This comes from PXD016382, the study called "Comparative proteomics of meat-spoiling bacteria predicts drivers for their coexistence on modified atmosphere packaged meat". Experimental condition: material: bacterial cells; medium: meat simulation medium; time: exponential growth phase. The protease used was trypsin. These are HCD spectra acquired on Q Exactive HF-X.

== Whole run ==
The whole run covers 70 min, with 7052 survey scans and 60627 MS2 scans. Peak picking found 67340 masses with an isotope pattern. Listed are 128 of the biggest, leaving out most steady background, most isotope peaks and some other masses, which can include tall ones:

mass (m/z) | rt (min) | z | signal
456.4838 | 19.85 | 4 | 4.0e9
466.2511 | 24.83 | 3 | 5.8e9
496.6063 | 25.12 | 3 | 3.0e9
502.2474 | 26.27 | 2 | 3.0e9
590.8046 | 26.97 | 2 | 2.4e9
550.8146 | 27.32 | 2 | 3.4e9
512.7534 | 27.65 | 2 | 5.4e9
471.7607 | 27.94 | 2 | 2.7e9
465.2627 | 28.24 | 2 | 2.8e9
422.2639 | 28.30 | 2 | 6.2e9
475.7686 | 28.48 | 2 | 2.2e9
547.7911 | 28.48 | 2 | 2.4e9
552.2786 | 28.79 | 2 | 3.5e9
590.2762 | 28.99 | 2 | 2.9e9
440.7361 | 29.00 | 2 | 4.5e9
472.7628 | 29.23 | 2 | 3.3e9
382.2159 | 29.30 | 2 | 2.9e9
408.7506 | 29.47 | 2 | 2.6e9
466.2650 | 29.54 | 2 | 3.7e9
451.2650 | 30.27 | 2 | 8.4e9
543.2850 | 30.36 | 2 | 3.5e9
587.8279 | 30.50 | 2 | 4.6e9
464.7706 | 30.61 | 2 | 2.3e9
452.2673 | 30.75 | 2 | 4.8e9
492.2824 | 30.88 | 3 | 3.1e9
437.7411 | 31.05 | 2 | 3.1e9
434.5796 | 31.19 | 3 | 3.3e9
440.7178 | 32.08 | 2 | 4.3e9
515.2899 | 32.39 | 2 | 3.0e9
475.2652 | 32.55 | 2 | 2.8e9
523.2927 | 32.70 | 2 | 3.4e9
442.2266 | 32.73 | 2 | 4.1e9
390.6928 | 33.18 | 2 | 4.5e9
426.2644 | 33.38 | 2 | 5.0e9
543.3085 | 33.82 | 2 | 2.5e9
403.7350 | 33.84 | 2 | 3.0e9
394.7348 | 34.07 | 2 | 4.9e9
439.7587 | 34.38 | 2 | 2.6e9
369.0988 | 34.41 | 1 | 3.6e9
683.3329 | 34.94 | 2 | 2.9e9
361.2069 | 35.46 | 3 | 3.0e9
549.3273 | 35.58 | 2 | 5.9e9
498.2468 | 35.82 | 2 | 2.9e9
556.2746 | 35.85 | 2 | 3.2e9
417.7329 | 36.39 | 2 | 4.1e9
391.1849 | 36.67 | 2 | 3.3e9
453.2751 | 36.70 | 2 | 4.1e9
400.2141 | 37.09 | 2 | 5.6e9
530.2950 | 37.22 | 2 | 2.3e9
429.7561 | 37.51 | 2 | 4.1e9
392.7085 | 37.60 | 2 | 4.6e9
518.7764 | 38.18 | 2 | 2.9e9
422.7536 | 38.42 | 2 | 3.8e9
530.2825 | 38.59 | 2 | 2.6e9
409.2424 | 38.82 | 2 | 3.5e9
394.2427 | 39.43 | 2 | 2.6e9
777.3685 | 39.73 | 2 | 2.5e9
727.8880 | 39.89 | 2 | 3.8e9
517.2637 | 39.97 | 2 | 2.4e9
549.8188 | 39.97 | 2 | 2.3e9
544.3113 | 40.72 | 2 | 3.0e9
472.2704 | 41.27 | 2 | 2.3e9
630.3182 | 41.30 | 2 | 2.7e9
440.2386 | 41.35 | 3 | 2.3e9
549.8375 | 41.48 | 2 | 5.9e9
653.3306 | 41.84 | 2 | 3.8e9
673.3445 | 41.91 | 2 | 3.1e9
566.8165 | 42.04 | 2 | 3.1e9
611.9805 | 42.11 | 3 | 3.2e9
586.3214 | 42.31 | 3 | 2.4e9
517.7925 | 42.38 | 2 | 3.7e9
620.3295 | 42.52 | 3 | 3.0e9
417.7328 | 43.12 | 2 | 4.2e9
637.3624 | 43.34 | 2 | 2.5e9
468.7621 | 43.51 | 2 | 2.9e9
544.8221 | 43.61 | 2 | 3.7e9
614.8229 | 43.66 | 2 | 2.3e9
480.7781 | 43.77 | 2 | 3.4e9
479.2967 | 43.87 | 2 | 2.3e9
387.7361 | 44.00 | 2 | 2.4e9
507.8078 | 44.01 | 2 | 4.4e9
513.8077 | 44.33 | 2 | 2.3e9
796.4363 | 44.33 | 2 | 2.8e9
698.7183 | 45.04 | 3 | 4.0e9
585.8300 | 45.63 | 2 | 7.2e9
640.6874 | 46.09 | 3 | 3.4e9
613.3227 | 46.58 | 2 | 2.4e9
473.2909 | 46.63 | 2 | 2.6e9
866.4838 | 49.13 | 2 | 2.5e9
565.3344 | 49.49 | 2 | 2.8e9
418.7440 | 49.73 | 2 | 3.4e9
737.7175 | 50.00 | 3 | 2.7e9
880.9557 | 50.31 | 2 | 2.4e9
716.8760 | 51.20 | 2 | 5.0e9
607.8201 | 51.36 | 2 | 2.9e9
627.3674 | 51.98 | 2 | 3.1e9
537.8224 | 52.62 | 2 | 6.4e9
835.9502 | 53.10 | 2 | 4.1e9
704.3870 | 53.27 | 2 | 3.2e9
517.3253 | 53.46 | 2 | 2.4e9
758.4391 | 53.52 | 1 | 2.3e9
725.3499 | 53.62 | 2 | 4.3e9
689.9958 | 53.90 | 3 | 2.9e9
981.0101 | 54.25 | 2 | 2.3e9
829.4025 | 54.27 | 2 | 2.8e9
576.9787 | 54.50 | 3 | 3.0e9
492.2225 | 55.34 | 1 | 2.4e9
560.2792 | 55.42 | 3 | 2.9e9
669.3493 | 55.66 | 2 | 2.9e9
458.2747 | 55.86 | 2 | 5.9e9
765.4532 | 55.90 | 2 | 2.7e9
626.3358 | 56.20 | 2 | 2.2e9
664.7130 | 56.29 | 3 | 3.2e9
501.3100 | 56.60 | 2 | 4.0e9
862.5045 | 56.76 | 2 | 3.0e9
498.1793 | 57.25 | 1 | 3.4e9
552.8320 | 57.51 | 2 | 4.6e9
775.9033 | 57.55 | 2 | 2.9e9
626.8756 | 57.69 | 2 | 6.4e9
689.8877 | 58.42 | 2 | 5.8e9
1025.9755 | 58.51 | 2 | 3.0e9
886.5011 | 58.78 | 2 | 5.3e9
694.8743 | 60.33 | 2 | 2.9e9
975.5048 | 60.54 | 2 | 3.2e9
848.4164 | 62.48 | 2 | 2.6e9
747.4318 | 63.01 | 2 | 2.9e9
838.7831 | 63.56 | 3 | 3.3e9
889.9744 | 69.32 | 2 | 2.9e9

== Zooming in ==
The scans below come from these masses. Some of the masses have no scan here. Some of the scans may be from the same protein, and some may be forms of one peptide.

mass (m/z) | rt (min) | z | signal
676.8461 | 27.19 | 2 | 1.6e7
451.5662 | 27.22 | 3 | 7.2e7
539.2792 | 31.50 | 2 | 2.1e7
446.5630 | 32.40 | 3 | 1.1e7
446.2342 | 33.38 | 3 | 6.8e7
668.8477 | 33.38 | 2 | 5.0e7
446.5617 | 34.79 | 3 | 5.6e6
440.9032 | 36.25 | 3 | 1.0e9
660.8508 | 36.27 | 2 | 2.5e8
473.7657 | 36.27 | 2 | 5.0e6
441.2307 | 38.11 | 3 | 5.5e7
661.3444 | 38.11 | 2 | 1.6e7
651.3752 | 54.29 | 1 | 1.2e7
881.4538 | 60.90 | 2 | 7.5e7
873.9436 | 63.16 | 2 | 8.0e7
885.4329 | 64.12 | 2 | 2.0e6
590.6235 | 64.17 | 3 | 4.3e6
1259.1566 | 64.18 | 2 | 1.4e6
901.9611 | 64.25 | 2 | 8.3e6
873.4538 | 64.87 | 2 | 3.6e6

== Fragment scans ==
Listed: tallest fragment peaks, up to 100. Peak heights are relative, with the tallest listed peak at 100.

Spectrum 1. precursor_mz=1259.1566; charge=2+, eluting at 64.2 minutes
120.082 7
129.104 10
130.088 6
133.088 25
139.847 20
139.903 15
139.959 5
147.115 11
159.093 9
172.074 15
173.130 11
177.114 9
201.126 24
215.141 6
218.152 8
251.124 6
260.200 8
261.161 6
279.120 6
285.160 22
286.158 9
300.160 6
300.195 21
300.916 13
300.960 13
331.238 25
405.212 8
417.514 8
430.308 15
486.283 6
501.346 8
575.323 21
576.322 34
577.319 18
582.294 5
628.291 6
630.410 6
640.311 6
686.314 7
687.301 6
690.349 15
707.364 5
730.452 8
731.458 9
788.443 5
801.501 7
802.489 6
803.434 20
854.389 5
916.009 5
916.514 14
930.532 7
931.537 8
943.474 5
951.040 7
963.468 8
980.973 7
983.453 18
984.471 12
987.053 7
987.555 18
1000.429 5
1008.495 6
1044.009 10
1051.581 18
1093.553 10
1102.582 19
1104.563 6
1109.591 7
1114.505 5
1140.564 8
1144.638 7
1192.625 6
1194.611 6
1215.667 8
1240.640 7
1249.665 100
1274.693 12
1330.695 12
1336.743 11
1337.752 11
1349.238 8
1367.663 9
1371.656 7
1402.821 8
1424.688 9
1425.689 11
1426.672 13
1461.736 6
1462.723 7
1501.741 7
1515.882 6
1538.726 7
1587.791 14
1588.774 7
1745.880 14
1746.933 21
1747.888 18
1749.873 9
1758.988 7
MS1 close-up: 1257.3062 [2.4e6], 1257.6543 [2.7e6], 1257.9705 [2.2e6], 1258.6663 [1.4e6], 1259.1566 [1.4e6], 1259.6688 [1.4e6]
Fragment matches: 147.115 y1+; 405.212 y4+; 575.323 y6+; 690.349 y7+; 803.434 y8+; 916.514 y9+; 987.555 y10+; 1102.582 y11+; 1215.667 y12+; 1330.695 y13+; 1461.736 y14+; 1745.880 y17+; 943.474 b9+; 129.104 y1-H2O+; 130.088 y1-NH3+; 963.468 b18-NH3++
Putative IDs:
* VIMNASRGNLMDIDAIIDGLNSGK (prob. 99%)

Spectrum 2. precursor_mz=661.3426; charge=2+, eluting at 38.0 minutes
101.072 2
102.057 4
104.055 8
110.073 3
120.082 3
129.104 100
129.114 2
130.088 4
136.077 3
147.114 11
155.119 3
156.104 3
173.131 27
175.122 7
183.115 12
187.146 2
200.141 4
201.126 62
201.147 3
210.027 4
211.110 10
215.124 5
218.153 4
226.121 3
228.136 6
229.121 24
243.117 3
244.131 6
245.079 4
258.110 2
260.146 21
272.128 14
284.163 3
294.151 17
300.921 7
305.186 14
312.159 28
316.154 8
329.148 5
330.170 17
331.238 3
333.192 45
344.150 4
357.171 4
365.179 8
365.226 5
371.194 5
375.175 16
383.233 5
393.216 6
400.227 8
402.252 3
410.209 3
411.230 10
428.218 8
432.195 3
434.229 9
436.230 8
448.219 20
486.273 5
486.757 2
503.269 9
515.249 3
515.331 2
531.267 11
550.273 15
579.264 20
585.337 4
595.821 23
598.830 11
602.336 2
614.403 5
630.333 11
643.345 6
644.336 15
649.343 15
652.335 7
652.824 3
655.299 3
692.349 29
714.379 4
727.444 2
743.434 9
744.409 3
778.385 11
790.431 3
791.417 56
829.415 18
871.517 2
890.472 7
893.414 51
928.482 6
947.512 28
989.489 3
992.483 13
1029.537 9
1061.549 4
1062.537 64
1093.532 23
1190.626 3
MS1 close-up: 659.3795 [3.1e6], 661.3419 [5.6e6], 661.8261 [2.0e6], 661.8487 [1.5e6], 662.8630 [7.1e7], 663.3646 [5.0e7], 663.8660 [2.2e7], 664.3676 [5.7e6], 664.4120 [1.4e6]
Fragment matches: 175.122 y1+; 333.192 y3+; 448.219 y4+; 579.264 y5+; 692.349 y6+; 791.417 y7+; 947.512 y9+; 1062.537 y10+; 1190.626 y11+; 595.821 y11++; 260.146 b2+; 375.175 b3+; 432.195 b4+; 531.267 b5+; 630.333 b6+; 989.489 b9+; 243.117 b2-NH3+; 503.269 a5+; 602.336 a6+; 652.335 precursor-H2O++; 652.824 precursor-NH3++; 272.128 int. DGV; 371.194 int. DGVV; 400.227 int. KDGV; 104.055 imm M; 129.114 imm R
Putative IDs:
* MKDGVVIMN[Deamidated]ASR (prob. 99%)

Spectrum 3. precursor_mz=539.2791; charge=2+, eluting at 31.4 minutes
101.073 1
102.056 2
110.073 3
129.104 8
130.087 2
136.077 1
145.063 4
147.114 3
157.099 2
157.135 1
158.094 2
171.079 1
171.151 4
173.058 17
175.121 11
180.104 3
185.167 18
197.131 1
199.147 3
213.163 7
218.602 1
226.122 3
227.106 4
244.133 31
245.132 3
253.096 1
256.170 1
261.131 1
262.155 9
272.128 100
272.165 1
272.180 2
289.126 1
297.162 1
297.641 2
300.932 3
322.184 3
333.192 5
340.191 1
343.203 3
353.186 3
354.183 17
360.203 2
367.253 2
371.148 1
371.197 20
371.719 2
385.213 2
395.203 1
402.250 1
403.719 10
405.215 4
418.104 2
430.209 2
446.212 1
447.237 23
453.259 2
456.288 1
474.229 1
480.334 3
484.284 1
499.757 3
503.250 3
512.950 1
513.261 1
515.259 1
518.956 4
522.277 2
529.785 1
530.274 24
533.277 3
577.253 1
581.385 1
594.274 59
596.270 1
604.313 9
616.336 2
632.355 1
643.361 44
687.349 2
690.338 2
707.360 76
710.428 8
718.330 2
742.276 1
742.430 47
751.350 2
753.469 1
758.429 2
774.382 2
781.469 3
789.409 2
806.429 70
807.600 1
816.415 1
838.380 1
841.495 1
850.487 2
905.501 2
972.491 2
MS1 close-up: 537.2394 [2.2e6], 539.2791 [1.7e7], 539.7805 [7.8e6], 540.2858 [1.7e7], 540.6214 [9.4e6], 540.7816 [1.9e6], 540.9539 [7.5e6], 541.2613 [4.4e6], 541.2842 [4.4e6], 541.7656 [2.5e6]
Fragment matches: 175.121 y1+; 262.155 y2+; 333.192 y3+; 447.237 y4+; 594.274 y5+; 297.641 y5++; 707.360 y6+; 354.183 y6++; 806.429 y7+; 403.719 y7++; 905.501 y8+; 173.058 b2+; 272.128 b3+; 371.197 b4+; 484.284 b5+; 158.094 y1-NH3+; 430.209 y4-NH3+; 577.253 y5-NH3+; 289.126 y5-NH3++; 643.361 y6-CH4SO+; 690.338 y6-NH3+; 322.184 y6-CH4SO++; 742.430 y7-CH4SO+; 789.409 y7-NH3+; 371.719 y7-CH4SO++; 395.203 y7-NH3++; 841.495 y8-CH4SO+; 353.186 b4-H2O+; 145.063 a2+; 244.133 a3+; 343.203 a4+; 456.288 a5+; 530.274 precursor-H2O++; 129.104 int. GV-CO; 157.099 int. GV; 171.151 int. VV-CO; 185.167 int. VI-CO; 199.147 int. VV; 213.163 int. VI; 256.170 int. GVV; 261.131 int. IM[Oxidation]; 360.203 int. VIM[Oxidation]; 446.212 int. IM[Oxidation]NA
Putative IDs:
* DGVVIM[Oxidation]NASR (prob. 99%)

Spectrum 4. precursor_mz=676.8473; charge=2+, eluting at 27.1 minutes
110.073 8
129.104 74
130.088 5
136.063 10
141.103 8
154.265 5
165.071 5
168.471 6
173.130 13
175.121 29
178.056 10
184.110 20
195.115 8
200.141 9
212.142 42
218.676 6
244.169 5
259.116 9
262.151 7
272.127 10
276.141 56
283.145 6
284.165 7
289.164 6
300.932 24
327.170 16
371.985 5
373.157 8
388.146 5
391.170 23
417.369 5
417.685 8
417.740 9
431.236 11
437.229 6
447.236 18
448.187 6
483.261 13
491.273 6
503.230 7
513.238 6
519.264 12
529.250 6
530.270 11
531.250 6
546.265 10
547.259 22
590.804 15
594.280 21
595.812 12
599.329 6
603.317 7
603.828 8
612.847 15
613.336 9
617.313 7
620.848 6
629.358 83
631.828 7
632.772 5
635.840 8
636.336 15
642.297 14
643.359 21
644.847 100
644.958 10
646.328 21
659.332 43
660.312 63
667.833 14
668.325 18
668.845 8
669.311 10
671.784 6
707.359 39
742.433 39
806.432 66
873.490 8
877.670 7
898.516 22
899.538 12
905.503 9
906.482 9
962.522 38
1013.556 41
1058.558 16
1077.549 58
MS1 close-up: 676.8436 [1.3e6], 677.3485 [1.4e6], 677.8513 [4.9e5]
Against scan 3, the neutral mass is about 275.14 Da heavier. The peaks in common include scan 3's y1+, y2+, y4+, y5+, y6+, y7+ and y8+. Shifted by that mass: that scan's b2+ to 448.187 (b4+ here), b3+ to 547.259 (b5+ here), b4+ to 646.328 (b6+ here).
Fragment matches: 175.121 y1+; 262.151 y2+; 447.236 y4+; 594.280 y5+; 707.359 y6+; 806.432 y7+; 905.503 y8+; 962.522 y9+; 1077.549 y10+; 603.317 y11++; 276.141 b2+; 391.170 b3+; 448.187 b4+; 547.259 b5+; 646.328 b6+; 546.265 b10++; 643.359 y6-CH4SO+; 742.433 y7-CH4SO+; 898.516 y9-CH4SO+; 1013.556 y10-CH4SO+; 530.270 y10-H2O++; 212.142 b2-CH4SO+; 259.116 b2-NH3+; 327.170 b3-CH4SO+; 373.157 b3-H2O+; 483.261 b5-CH4SO+; 529.250 b5-H2O+; 519.264 a5+; 644.847 precursor-CH4SO++; 667.833 precursor-H2O++; 668.325 precursor-NH3++; 272.127 int. DGV
Putative IDs:
* M[Oxidation]KDGVVIM[Oxidation]NASR (prob. 99%)

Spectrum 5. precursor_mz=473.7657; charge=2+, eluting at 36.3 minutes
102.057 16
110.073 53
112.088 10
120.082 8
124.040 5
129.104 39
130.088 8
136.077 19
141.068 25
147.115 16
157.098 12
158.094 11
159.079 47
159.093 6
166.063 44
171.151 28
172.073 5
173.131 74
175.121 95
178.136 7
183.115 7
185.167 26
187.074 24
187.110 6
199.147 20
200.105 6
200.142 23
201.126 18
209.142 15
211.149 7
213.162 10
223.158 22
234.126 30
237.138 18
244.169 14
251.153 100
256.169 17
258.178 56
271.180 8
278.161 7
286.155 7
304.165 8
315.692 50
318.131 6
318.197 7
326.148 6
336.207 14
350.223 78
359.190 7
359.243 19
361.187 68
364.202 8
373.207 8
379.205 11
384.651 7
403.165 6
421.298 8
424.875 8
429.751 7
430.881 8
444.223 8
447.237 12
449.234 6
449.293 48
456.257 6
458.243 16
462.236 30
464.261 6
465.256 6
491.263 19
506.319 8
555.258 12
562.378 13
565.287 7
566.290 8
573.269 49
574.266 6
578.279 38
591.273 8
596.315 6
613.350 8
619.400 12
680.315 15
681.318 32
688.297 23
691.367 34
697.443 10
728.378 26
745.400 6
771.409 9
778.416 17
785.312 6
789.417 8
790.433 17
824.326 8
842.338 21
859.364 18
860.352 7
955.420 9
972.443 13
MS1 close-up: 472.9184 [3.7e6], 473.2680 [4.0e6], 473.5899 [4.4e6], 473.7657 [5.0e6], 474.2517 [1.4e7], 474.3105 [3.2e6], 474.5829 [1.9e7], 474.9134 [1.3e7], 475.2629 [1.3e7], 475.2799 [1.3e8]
Fragment matches: 175.121 y1+; 447.237 y4+; 578.279 y5+; 691.367 y6+; 790.433 y7+; 157.098 b2+; 256.169 b3+; 158.094 y1-NH3+; 129.104 a2+; 465.256 precursor-NH3++; 112.088 imm R-NH3
Putative IDs:
* GVVIMNASR (prob. 80%)

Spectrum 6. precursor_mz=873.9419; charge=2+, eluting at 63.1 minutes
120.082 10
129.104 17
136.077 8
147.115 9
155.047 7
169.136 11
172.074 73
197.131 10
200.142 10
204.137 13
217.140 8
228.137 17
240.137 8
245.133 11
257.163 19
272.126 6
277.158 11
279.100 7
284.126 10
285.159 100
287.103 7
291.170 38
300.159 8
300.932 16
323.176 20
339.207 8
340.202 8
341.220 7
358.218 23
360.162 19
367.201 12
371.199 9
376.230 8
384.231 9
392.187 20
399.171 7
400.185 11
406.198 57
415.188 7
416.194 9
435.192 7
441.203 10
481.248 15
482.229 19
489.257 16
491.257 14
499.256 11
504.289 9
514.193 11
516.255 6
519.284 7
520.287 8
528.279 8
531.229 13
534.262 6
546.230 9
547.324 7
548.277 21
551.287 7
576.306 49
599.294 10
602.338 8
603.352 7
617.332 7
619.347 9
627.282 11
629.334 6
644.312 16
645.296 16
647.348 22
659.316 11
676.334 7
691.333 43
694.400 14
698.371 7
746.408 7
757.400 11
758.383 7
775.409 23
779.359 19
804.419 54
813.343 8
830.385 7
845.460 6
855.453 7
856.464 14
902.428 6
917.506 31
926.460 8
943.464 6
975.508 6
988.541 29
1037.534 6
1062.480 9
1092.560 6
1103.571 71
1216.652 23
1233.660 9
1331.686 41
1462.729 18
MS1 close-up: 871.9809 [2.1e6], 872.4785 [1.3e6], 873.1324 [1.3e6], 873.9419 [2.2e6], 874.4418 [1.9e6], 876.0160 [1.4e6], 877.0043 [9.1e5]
Fragment matches: 147.115 y1+; 204.137 y2+; 291.170 y3+; 406.198 y4+; 519.284 y5+; 576.306 y6+; 691.333 y7+; 804.419 y8+; 917.506 y9+; 988.541 y10+; 1103.571 y11+; 1216.652 y12+; 1331.686 y13+; 1462.729 y14+; 172.074 b2+; 285.159 b3+; 531.229 b5+; 644.312 b6+; 830.385 b8+; 943.464 b9+; 129.104 y1-H2O+; 155.047 b2-NH3+; 399.171 b4-NH3+; 627.282 b6-NH3+; 257.163 a3+; 200.142 int. NL-CO; 217.140 int. LM-CO; 228.137 int. NL; 245.133 int. LM; 300.159 int. IDA; 360.162 int. LMD; 415.188 int. DIDA
Putative IDs:
* GNLMDIDAIIDGLN[Deamidated]SGK (prob. 99%)

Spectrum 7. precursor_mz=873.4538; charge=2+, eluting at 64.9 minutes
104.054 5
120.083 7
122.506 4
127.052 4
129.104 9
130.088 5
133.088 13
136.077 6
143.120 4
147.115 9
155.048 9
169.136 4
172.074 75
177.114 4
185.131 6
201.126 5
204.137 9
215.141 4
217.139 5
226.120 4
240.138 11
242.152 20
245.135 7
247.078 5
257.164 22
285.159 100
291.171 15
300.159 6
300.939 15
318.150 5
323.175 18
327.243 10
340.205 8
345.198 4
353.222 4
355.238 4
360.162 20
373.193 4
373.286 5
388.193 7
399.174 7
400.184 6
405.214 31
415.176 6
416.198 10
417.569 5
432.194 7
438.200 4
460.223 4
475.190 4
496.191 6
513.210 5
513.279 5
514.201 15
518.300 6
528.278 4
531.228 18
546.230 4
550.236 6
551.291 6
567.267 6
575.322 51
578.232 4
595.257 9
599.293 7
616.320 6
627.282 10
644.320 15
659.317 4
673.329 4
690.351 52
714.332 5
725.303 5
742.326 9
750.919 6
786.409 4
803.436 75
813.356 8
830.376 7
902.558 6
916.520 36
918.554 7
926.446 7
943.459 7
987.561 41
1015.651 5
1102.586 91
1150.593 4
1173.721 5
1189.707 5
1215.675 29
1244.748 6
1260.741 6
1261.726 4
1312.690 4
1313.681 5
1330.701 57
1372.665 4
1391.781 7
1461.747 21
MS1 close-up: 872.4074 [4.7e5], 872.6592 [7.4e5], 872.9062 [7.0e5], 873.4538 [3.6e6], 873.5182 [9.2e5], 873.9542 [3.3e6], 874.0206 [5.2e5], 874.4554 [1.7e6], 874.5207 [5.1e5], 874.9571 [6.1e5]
Against scan 6, this peptide measures about 0.98 Da lighter. Recurring here: scan 6's b3+, b5+, b6+, b8+, b9+, y1+, y2+ and y3+. Moved by the same mass: scan 6's y4+ to 405.214, y5+ to 518.300, y6+ to 575.322, y7+ to 690.351, y8+ to 803.436.
Fragment matches: 147.115 y1+; 204.137 y2+; 291.171 y3+; 405.214 y4+; 518.300 y5+; 575.322 y6+; 690.351 y7+; 803.436 y8+; 916.520 y9+; 987.561 y10+; 1102.586 y11+; 1215.675 y12+; 1330.701 y13+; 1461.747 y14+; 172.074 b2+; 285.159 b3+; 416.198 b4+; 531.228 b5+; 644.320 b6+; 830.376 b8+; 943.459 b9+; 129.104 y1-H2O+; 130.088 y1-NH3+; 673.329 y7-NH3+; 786.409 y8-NH3+; 1312.690 y13-H2O+; 1313.681 y13-NH3+; 155.048 b2-NH3+; 399.174 b4-NH3+; 514.201 b5-NH3+; 627.282 b6-NH3+; 813.356 b8-NH3+; 926.446 b9-NH3+; 257.164 a3+; 616.320 a6+; 217.139 int. LM-CO; 245.135 int. LM; 247.078 int. MD; 300.159 int. IDA; 360.162 int. LMD; 475.190 int. MDID; 104.054 imm M
Putative IDs:
* GNLMDIDAIIDGLNSGK (prob. 99%)
Probable second peptide in the scan: IAGLM[Oxidation]ASAIISDTLLLK (2+, m/z 873.52): 185.131 b2+; 242.152 b3+; 355.238 b4+; 373.286 y3+; 1015.651 y9+; 1173.721 y11+

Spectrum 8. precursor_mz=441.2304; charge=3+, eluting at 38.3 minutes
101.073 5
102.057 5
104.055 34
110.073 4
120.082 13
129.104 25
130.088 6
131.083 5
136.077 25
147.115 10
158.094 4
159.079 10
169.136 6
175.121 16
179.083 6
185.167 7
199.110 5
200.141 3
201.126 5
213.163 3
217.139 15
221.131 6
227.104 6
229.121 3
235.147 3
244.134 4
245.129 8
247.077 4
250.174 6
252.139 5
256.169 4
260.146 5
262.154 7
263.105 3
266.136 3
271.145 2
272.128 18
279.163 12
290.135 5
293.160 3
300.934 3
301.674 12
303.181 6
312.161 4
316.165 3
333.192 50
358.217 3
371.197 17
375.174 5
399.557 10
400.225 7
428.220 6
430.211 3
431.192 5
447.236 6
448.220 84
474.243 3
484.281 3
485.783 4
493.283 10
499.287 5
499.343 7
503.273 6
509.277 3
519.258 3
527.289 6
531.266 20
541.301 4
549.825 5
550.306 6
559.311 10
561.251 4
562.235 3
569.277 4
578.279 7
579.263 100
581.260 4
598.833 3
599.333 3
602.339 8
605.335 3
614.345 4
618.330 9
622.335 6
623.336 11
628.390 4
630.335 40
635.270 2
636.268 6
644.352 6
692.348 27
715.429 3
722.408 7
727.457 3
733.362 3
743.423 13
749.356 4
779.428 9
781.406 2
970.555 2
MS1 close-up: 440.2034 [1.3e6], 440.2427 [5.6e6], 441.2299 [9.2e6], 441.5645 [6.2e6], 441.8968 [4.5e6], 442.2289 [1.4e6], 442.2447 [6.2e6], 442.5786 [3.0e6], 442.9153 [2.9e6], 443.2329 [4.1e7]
The same neutral mass as scan 2, in a different charge state and at about the same time. Shared peaks include that scan's b3+, b5+, b6+, y1+, y3+, y4+, y5+ and y6+.
Fragment matches: 175.121 y1+; 262.154 y2+; 333.192 y3+; 448.220 y4+; 579.263 y5+; 290.135 y5++; 692.348 y6+; 260.146 b2+; 375.174 b3+; 531.266 b5+; 266.136 b5++; 630.335 b6+; 743.423 b7+; 158.094 y1-NH3+; 245.129 y2-NH3+; 316.165 y3-NH3+; 430.211 y4-H2O+; 431.192 y4-NH3+; 561.251 y5-H2O+; 562.235 y5-NH3+; 179.083 b3-H2O++; 503.273 a5+; 602.339 a6+; 715.429 a7+; 131.083 int. AS-CO; 159.079 int. AS; 185.167 int. VI-CO; 213.163 int. VI; 244.134 int. KD; 247.077 int. MN[Deamidated]; 256.169 int. GVV; 272.128 int. DGV; 371.197 int. DGVV; 400.225 int. KDGV; 104.055 imm M
Putative IDs:
* MKDGVVIMN[Deamidated]ASR (prob. 98%)

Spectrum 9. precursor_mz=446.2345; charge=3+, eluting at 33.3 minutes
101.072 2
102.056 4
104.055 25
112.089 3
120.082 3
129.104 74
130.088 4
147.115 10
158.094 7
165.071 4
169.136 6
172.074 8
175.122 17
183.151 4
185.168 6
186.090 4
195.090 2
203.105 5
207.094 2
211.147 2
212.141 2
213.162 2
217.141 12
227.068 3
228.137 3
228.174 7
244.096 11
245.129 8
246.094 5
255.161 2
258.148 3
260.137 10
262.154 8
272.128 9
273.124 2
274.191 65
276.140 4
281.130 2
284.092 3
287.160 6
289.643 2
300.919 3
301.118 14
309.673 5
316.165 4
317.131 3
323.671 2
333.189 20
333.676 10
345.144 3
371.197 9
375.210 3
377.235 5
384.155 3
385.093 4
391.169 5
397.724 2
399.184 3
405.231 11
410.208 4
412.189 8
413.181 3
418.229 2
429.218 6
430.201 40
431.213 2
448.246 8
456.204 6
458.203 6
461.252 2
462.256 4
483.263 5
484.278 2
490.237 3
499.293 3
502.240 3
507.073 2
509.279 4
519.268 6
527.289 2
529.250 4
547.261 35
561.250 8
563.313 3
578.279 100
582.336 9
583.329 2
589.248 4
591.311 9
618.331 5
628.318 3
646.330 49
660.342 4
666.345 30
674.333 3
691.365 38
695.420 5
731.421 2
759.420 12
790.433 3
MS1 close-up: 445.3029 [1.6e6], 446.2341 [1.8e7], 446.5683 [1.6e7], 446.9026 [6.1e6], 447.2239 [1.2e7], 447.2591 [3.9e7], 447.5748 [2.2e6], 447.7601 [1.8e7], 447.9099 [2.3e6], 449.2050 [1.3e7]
Compared with scan 4, this peptide measures about 16.00 Da lighter. Recurring here: that scan's b2+, b3+, b5+, b6+, y1+ and y2+. Moved by the same mass: that scan's y5+ to 578.279, y6+ to 691.365, y7+ to 790.433.
Fragment matches: 175.122 y1+; 262.154 y2+; 333.189 y3+; 578.279 y5+; 289.643 y5++; 691.365 y6+; 790.433 y7+; 276.140 b2+; 391.169 b3+; 547.261 b5+; 646.330 b6+; 323.671 b6++; 759.420 b7+; 158.094 y1-NH3+; 245.129 y2-NH3+; 316.165 y3-NH3+; 561.250 y5-NH3+; 281.130 y5-NH3++; 674.333 y6-NH3+; 212.141 b2-CH4SO+; 483.263 b5-CH4SO+; 529.250 b5-H2O+; 628.318 b6-H2O+; 695.420 b7-CH4SO+; 519.268 a5+; 618.331 a6+; 731.421 a7+; 185.168 int. VI-CO; 186.090 int. NA; 213.162 int. VI; 246.094 int. MN; 272.128 int. DGV; 273.124 int. NAS; 317.131 int. MNA; 371.197 int. DGVV; 104.055 imm M; 112.089 imm R-NH3
Putative IDs:
* M[Oxidation]KDGVVIMNASR (prob. 98%)

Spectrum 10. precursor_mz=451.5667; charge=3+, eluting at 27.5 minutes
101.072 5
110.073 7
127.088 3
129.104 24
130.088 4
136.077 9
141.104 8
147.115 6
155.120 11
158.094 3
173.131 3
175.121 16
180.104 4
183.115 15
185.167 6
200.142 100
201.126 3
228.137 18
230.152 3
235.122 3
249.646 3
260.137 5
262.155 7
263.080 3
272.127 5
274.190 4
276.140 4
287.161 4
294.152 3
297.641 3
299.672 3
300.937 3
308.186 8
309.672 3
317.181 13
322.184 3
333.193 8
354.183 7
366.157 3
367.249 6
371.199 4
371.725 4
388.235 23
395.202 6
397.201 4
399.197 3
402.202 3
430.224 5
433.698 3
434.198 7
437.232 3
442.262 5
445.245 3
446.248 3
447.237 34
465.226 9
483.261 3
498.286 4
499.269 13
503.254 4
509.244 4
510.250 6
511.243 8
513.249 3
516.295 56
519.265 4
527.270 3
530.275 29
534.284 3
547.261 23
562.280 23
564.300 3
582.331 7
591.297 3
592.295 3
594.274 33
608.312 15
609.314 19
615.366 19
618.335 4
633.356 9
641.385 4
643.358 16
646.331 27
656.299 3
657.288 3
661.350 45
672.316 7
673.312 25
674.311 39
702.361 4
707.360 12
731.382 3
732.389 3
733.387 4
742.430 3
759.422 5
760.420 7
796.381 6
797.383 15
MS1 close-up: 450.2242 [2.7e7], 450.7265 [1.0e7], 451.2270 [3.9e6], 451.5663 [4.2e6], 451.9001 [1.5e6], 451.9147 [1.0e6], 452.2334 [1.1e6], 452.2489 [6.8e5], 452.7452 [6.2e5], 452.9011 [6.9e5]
Same neutral mass as scan 4, in a different charge state and at about the same time. Recurring here: that scan's b2+, b5+, b6+, y1+, y2+, y4+, y5+ and y6+.
Fragment matches: 175.121 y1+; 262.155 y2+; 333.193 y3+; 447.237 y4+; 594.274 y5+; 297.641 y5++; 707.360 y6+; 354.183 y6++; 276.140 b2+; 547.261 b5+; 646.331 b6+; 759.422 b7+; 158.094 y1-NH3+; 643.358 y6-CH4SO+; 322.184 y6-CH4SO++; 742.430 y7-CH4SO+; 395.202 y7-NH3++; 530.275 y10-H2O++; 483.261 b5-CH4SO+; 582.331 b6-CH4SO+; 519.265 a5+; 618.335 a6+; 272.127 int. DGV; 371.199 int. DGVV
Putative IDs:
* M[Oxidation]KDGVVIM[Oxidation]NASR (prob. 99%)

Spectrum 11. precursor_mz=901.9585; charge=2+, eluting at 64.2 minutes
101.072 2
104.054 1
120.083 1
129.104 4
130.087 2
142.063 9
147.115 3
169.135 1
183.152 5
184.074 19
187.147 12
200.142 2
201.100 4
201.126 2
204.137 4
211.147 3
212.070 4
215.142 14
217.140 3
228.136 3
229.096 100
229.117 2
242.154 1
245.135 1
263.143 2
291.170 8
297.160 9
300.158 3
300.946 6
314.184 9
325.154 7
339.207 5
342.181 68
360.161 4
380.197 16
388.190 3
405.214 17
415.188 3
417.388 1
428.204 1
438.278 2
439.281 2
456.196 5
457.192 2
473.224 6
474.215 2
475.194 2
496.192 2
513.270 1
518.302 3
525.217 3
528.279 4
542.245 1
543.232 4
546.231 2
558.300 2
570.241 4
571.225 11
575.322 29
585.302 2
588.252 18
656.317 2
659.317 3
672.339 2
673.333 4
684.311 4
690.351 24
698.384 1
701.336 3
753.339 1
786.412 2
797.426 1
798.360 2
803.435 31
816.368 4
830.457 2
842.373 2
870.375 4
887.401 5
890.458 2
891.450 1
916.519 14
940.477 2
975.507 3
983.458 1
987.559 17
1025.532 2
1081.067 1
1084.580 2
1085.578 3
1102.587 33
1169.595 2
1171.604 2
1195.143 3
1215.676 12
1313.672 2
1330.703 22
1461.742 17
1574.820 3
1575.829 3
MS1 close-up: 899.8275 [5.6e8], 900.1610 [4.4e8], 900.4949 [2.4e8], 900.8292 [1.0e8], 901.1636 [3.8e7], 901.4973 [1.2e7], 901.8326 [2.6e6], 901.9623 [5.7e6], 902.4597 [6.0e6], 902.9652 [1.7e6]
Fragment matches: none made
Putative IDs: unidentified

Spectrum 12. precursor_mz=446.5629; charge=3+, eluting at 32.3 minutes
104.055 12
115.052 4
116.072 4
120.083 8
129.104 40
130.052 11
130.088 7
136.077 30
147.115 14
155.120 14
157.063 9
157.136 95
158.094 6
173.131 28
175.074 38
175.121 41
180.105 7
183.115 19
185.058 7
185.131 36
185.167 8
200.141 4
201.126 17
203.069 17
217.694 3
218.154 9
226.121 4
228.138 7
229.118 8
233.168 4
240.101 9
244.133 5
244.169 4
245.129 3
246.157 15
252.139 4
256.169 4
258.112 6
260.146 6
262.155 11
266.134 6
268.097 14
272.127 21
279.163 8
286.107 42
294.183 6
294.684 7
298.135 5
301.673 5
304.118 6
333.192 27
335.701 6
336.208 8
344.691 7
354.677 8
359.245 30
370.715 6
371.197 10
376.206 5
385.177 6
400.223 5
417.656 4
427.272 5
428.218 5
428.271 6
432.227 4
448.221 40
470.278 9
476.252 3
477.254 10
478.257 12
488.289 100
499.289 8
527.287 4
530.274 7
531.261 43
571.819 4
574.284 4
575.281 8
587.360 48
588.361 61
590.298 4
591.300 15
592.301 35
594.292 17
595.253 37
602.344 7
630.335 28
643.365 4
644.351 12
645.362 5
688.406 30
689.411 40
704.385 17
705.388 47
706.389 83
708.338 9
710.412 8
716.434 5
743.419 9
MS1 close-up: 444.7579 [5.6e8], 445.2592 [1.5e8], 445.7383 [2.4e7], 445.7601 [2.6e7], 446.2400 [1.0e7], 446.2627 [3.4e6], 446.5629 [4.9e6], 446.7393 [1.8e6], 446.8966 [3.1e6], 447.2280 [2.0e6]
Against scan 9, this peptide measures about 0.99 Da heavier. The peaks in common include that scan's y1+, y2+ and y3+.
Fragment matches: 175.121 y1+; 262.155 y2+; 333.192 y3+; 448.221 y4+; 595.253 y5+; 298.135 y5++; 708.338 y6+; 354.677 y6++; 260.146 b2+; 531.261 b5+; 266.134 b5++; 630.335 b6+; 743.419 b7+; 158.094 y1-NH3+; 245.129 y2-NH3+; 602.344 a6+; 104.055 imm M
Putative IDs:
* MKDGVVIM[Oxidation]N[Deamidated]ASR (prob. 99%)

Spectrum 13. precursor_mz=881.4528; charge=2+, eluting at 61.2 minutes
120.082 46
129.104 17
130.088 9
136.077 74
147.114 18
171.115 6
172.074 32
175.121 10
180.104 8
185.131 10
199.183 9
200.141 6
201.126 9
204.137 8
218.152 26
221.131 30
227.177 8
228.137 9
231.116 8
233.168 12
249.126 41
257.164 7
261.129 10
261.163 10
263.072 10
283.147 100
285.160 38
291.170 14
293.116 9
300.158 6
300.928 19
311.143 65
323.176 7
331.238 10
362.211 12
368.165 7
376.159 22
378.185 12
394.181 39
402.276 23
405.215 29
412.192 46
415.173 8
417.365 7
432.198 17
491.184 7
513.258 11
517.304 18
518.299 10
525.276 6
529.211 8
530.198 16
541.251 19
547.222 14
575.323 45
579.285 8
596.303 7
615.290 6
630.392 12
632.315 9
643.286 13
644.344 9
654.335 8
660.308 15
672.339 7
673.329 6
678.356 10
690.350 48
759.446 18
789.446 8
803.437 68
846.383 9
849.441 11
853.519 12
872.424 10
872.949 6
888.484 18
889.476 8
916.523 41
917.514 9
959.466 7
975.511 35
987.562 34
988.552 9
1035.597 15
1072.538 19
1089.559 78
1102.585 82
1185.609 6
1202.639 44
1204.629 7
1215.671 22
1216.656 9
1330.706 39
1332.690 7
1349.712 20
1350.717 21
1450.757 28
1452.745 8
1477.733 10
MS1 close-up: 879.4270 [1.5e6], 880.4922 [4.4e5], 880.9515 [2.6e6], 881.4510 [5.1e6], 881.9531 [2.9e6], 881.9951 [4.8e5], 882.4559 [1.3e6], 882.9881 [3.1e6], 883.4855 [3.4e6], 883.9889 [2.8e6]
Against scan 7, this peptide measures about 16.00 Da heavier. Shared peaks include scan 7's y6+, y7+, y8+, y9+, y10+, y11+, y12+ and y13+. Moved by the same mass: that scan's b4+ to 432.198, b5+ to 547.222, b6+ to 660.308, b8+ to 846.383, b9+ to 959.466.
Fragment matches: 147.114 y1+; 204.137 y2+; 291.170 y3+; 405.215 y4+; 518.299 y5+; 575.323 y6+; 690.350 y7+; 803.437 y8+; 916.523 y9+; 987.562 y10+; 1102.585 y11+; 1215.671 y12+; 1330.706 y13+; 1477.733 y14+; 172.074 b2+; 285.160 b3+; 432.198 b4+; 547.222 b5+; 660.308 b6+; 846.383 b8+; 959.466 b9+; 1072.538 b10+; 129.104 y1-H2O+; 130.088 y1-NH3+; 672.339 y7-H2O+; 673.329 y7-NH3+; 415.173 b4-NH3+; 529.211 b5-H2O+; 530.198 b5-NH3+; 643.286 b6-NH3+; 257.164 a3+; 632.315 a6+; 300.158 int. IDA; 376.159 int. LM[Oxidation]D; 491.184 int. M[Oxidation]DID
Putative IDs:
* GNLM[Oxidation]DIDAIIDGLNSGK (prob. 99%)

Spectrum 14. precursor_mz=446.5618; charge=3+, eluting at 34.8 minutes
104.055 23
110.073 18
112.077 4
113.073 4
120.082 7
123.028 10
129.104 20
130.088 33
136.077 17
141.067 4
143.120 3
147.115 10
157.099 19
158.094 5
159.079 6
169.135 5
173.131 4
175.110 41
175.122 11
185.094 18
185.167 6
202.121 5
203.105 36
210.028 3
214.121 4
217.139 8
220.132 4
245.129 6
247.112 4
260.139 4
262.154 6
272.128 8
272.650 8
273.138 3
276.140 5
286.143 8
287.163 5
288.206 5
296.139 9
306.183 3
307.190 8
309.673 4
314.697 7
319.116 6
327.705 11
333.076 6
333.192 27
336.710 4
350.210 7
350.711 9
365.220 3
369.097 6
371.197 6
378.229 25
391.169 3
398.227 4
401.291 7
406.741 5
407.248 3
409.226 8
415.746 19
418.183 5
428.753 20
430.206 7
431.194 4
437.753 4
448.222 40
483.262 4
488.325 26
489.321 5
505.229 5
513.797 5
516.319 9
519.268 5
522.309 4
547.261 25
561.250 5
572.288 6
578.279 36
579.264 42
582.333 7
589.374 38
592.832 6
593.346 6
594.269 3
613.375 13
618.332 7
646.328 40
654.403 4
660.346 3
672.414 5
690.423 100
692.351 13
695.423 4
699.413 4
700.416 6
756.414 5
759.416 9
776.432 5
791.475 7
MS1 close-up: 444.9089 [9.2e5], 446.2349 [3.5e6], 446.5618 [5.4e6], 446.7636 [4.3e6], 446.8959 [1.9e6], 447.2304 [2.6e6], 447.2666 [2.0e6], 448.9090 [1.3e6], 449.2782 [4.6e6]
Same precursor as scan 12, but 2 min later. A modification may sit on another residue here, which would move the fragments between the two sites. The peaks in common include scan 12's y1+, y2+, y3+ and y4+.
Fragment matches: 175.122 y1+; 262.154 y2+; 333.192 y3+; 448.222 y4+; 579.264 y5+; 692.351 y6+; 276.140 b2+; 391.169 b3+; 547.261 b5+; 646.328 b6+; 759.416 b7+; 158.094 y1-NH3+; 245.129 y2-NH3+; 430.206 y4-H2O+; 431.194 y4-NH3+; 561.250 y5-H2O+; 483.262 b5-CH4SO+; 582.333 b6-CH4SO+; 519.268 a5+; 618.332 a6+; 272.128 int. DGV; 371.197 int. DGVV; 104.055 imm M
Putative IDs:
* M[Oxidation]KDGVVIMN[Deamidated]ASR (prob. 99%)

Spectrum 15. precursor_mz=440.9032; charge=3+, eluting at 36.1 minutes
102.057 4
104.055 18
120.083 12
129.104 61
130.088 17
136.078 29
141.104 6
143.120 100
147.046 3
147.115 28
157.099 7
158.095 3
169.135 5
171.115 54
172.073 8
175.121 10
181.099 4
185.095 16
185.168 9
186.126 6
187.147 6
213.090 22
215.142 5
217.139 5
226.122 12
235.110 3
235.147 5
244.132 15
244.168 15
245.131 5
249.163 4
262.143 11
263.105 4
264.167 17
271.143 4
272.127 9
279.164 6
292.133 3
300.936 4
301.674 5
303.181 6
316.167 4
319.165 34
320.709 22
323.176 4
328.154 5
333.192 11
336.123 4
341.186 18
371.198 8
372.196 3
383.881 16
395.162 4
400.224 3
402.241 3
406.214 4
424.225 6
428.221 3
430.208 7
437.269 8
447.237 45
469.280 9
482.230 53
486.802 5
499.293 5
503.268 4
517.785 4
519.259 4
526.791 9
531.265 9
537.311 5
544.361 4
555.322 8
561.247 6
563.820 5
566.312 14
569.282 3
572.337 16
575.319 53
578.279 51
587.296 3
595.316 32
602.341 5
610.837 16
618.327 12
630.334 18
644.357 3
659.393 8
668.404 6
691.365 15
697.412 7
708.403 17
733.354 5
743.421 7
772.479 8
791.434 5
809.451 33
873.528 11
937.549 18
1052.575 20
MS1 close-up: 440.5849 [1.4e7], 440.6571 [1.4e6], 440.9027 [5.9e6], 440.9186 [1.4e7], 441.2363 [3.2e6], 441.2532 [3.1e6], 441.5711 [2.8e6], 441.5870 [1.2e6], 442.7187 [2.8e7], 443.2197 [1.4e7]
Against scan 8, this peptide measures about 0.98 Da lighter. Recurring here: that scan's b5+, b6+, b7+, y1+ and y3+. Shifted by that mass: that scan's y4+ to 447.237, y5+ to 578.279, y6+ to 691.365.
Fragment matches: 175.121 y1+; 333.192 y3+; 447.237 y4+; 578.279 y5+; 691.365 y6+; 531.265 b5+; 630.334 b6+; 743.421 b7+; 158.095 y1-NH3+; 316.167 y3-NH3+; 430.208 y4-NH3+; 561.247 y5-NH3+; 503.268 a5+; 602.341 a6+; 104.055 imm M
Putative IDs:
* MKDGVVIMNASR (prob. 99%)

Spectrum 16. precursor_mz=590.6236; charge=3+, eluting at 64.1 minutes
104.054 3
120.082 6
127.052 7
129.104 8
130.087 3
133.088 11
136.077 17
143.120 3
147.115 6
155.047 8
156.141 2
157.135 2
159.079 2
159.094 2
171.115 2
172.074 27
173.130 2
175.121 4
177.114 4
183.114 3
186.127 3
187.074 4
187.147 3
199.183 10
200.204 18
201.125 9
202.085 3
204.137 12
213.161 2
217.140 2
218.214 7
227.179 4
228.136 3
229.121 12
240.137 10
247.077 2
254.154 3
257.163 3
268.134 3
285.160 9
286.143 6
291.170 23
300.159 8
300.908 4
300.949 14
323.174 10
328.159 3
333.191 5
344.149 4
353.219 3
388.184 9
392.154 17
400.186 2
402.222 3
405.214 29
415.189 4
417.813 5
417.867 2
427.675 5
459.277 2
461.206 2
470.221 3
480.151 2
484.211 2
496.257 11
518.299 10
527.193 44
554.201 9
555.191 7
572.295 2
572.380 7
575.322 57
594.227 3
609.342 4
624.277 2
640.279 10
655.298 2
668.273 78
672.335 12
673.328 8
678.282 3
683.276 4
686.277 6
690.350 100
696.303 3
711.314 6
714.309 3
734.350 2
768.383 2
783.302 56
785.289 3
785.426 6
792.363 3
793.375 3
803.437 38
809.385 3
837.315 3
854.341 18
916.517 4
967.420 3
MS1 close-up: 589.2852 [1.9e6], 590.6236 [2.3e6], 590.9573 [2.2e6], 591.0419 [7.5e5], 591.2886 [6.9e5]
Against scan 7, this peptide measures about 23.96 Da heavier. The peaks in common include scan 7's y2+, y3+, y4+, y5+, y6+, y7+, y8+ and y9+. Shifted by that mass: that scan's b5+ to 555.191, b6+ to 668.273, b8+ to 854.341, b9+ to 967.420.
Fragment matches: 147.115 y1+; 204.137 y2+; 291.170 y3+; 405.214 y4+; 518.299 y5+; 575.322 y6+; 690.350 y7+; 803.437 y8+; 402.222 y8++; 916.517 y9+; 172.074 b2+; 285.160 b3+; 555.191 b5+; 668.273 b6+; 783.302 b7+; 854.341 b8+; 967.420 b9+; 129.104 y1-H2O+; 130.087 y1-NH3+; 186.127 y2-H2O+; 388.184 y4-NH3+; 672.335 y7-H2O+; 673.328 y7-NH3+; 785.426 y8-H2O+; 734.350 y14-H2O++; 155.047 b2-NH3+; 268.134 b3-NH3+; 837.315 b8-NH3+; 257.163 a3+; 527.193 a5+; 640.279 a6+; 143.120 int. GL-CO; 159.079 int. DA-CO; 171.115 int. GL; 187.074 int. DA; 199.183 int. II-CO; 201.125 int. ID-CO; 202.085 int. NS; 227.179 int. II; 228.136 int. NL; 229.121 int. ID; 286.143 int. IDG; 300.159 int. IDA; 400.186 int. DGLN; 104.054 imm M
Putative IDs:
* GNLMDIDAIIDGLNSGK with an aluminium ion in place of three protons (+23.958 Da); the site is not settled (prob. 90%)

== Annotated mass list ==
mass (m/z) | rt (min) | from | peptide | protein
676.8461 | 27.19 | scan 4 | M[Oxidation]KDGVVIM[Oxidation]NASR | D-2-hydroxyacid dehydrogenase (A0AB35FX83)
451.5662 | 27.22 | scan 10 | M[Oxidation]KDGVVIM[Oxidation]NASR | D-2-hydroxyacid dehydrogenase (A0AB35FX83)
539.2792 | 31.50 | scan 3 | DGVVIM[Oxidation]NASR | D-2-hydroxyacid dehydrogenase (A0AB35FX83)
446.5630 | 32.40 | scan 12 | MKDGVVIM[Oxidation]N[Deamidated]ASR | D-2-hydroxyacid dehydrogenase (A0AB35FX83)
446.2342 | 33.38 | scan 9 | M[Oxidation]KDGVVIMNASR | D-2-hydroxyacid dehydrogenase (A0AB35FX83)
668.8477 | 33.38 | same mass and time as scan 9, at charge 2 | M[Oxidation]KDGVVIMNASR | D-2-hydroxyacid dehydrogenase (A0AB35FX83)
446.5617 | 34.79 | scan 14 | M[Oxidation]KDGVVIMN[Deamidated]ASR | D-2-hydroxyacid dehydrogenase (A0AB35FX83)
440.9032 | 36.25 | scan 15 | MKDGVVIMNASR | D-2-hydroxyacid dehydrogenase (A0AB35FX83)
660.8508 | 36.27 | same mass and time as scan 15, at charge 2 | MKDGVVIMNASR | D-2-hydroxyacid dehydrogenase (A0AB35FX83)
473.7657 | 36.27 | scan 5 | GVVIMNASR (uncertain) | D-2-hydroxyacid dehydrogenase (A0AB35FX83), if the peptide is right
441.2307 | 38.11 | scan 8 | MKDGVVIMN[Deamidated]ASR | D-2-hydroxyacid dehydrogenase (A0AB35FX83)
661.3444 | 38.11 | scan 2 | MKDGVVIMN[Deamidated]ASR | D-2-hydroxyacid dehydrogenase (A0AB35FX83)
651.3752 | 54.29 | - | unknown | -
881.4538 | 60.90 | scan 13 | GNLM[Oxidation]DIDAIIDGLNSGK | D-2-hydroxyacid dehydrogenase (A0AB35FX83)
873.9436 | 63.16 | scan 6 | GNLMDIDAIIDGLN[Deamidated]SGK | D-2-hydroxyacid dehydrogenase (A0AB35FX83)
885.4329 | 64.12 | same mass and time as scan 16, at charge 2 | GNLMDIDAIIDGLNSGK with an aluminium ion in place of three protons (+23.958 Da); the site is not settled | D-2-hydroxyacid dehydrogenase (A0AB35FX83)
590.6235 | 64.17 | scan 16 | GNLMDIDAIIDGLNSGK with an aluminium ion in place of three protons (+23.958 Da) (unlocalised) | D-2-hydroxyacid dehydrogenase (A0AB35FX83)
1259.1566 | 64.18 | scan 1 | VIMNASRGNLMDIDAIIDGLNSGK | D-2-hydroxyacid dehydrogenase (A0AB35FX83)
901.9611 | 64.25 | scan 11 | unknown | -
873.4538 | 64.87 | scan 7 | GNLMDIDAIIDGLNSGK | D-2-hydroxyacid dehydrogenase (A0AB35FX83)

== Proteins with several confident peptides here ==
- Scans 1, 2, 3, 4, 6, 7, 8, 9, 10, 12, 13, 14, 15 and 16: 4 peptides of D-2-hydroxyacid dehydrogenase (KII88_01700, A0AB35FX83). These scans cover residues 224-252 of its 331 residues. Scan 5 may belong here too.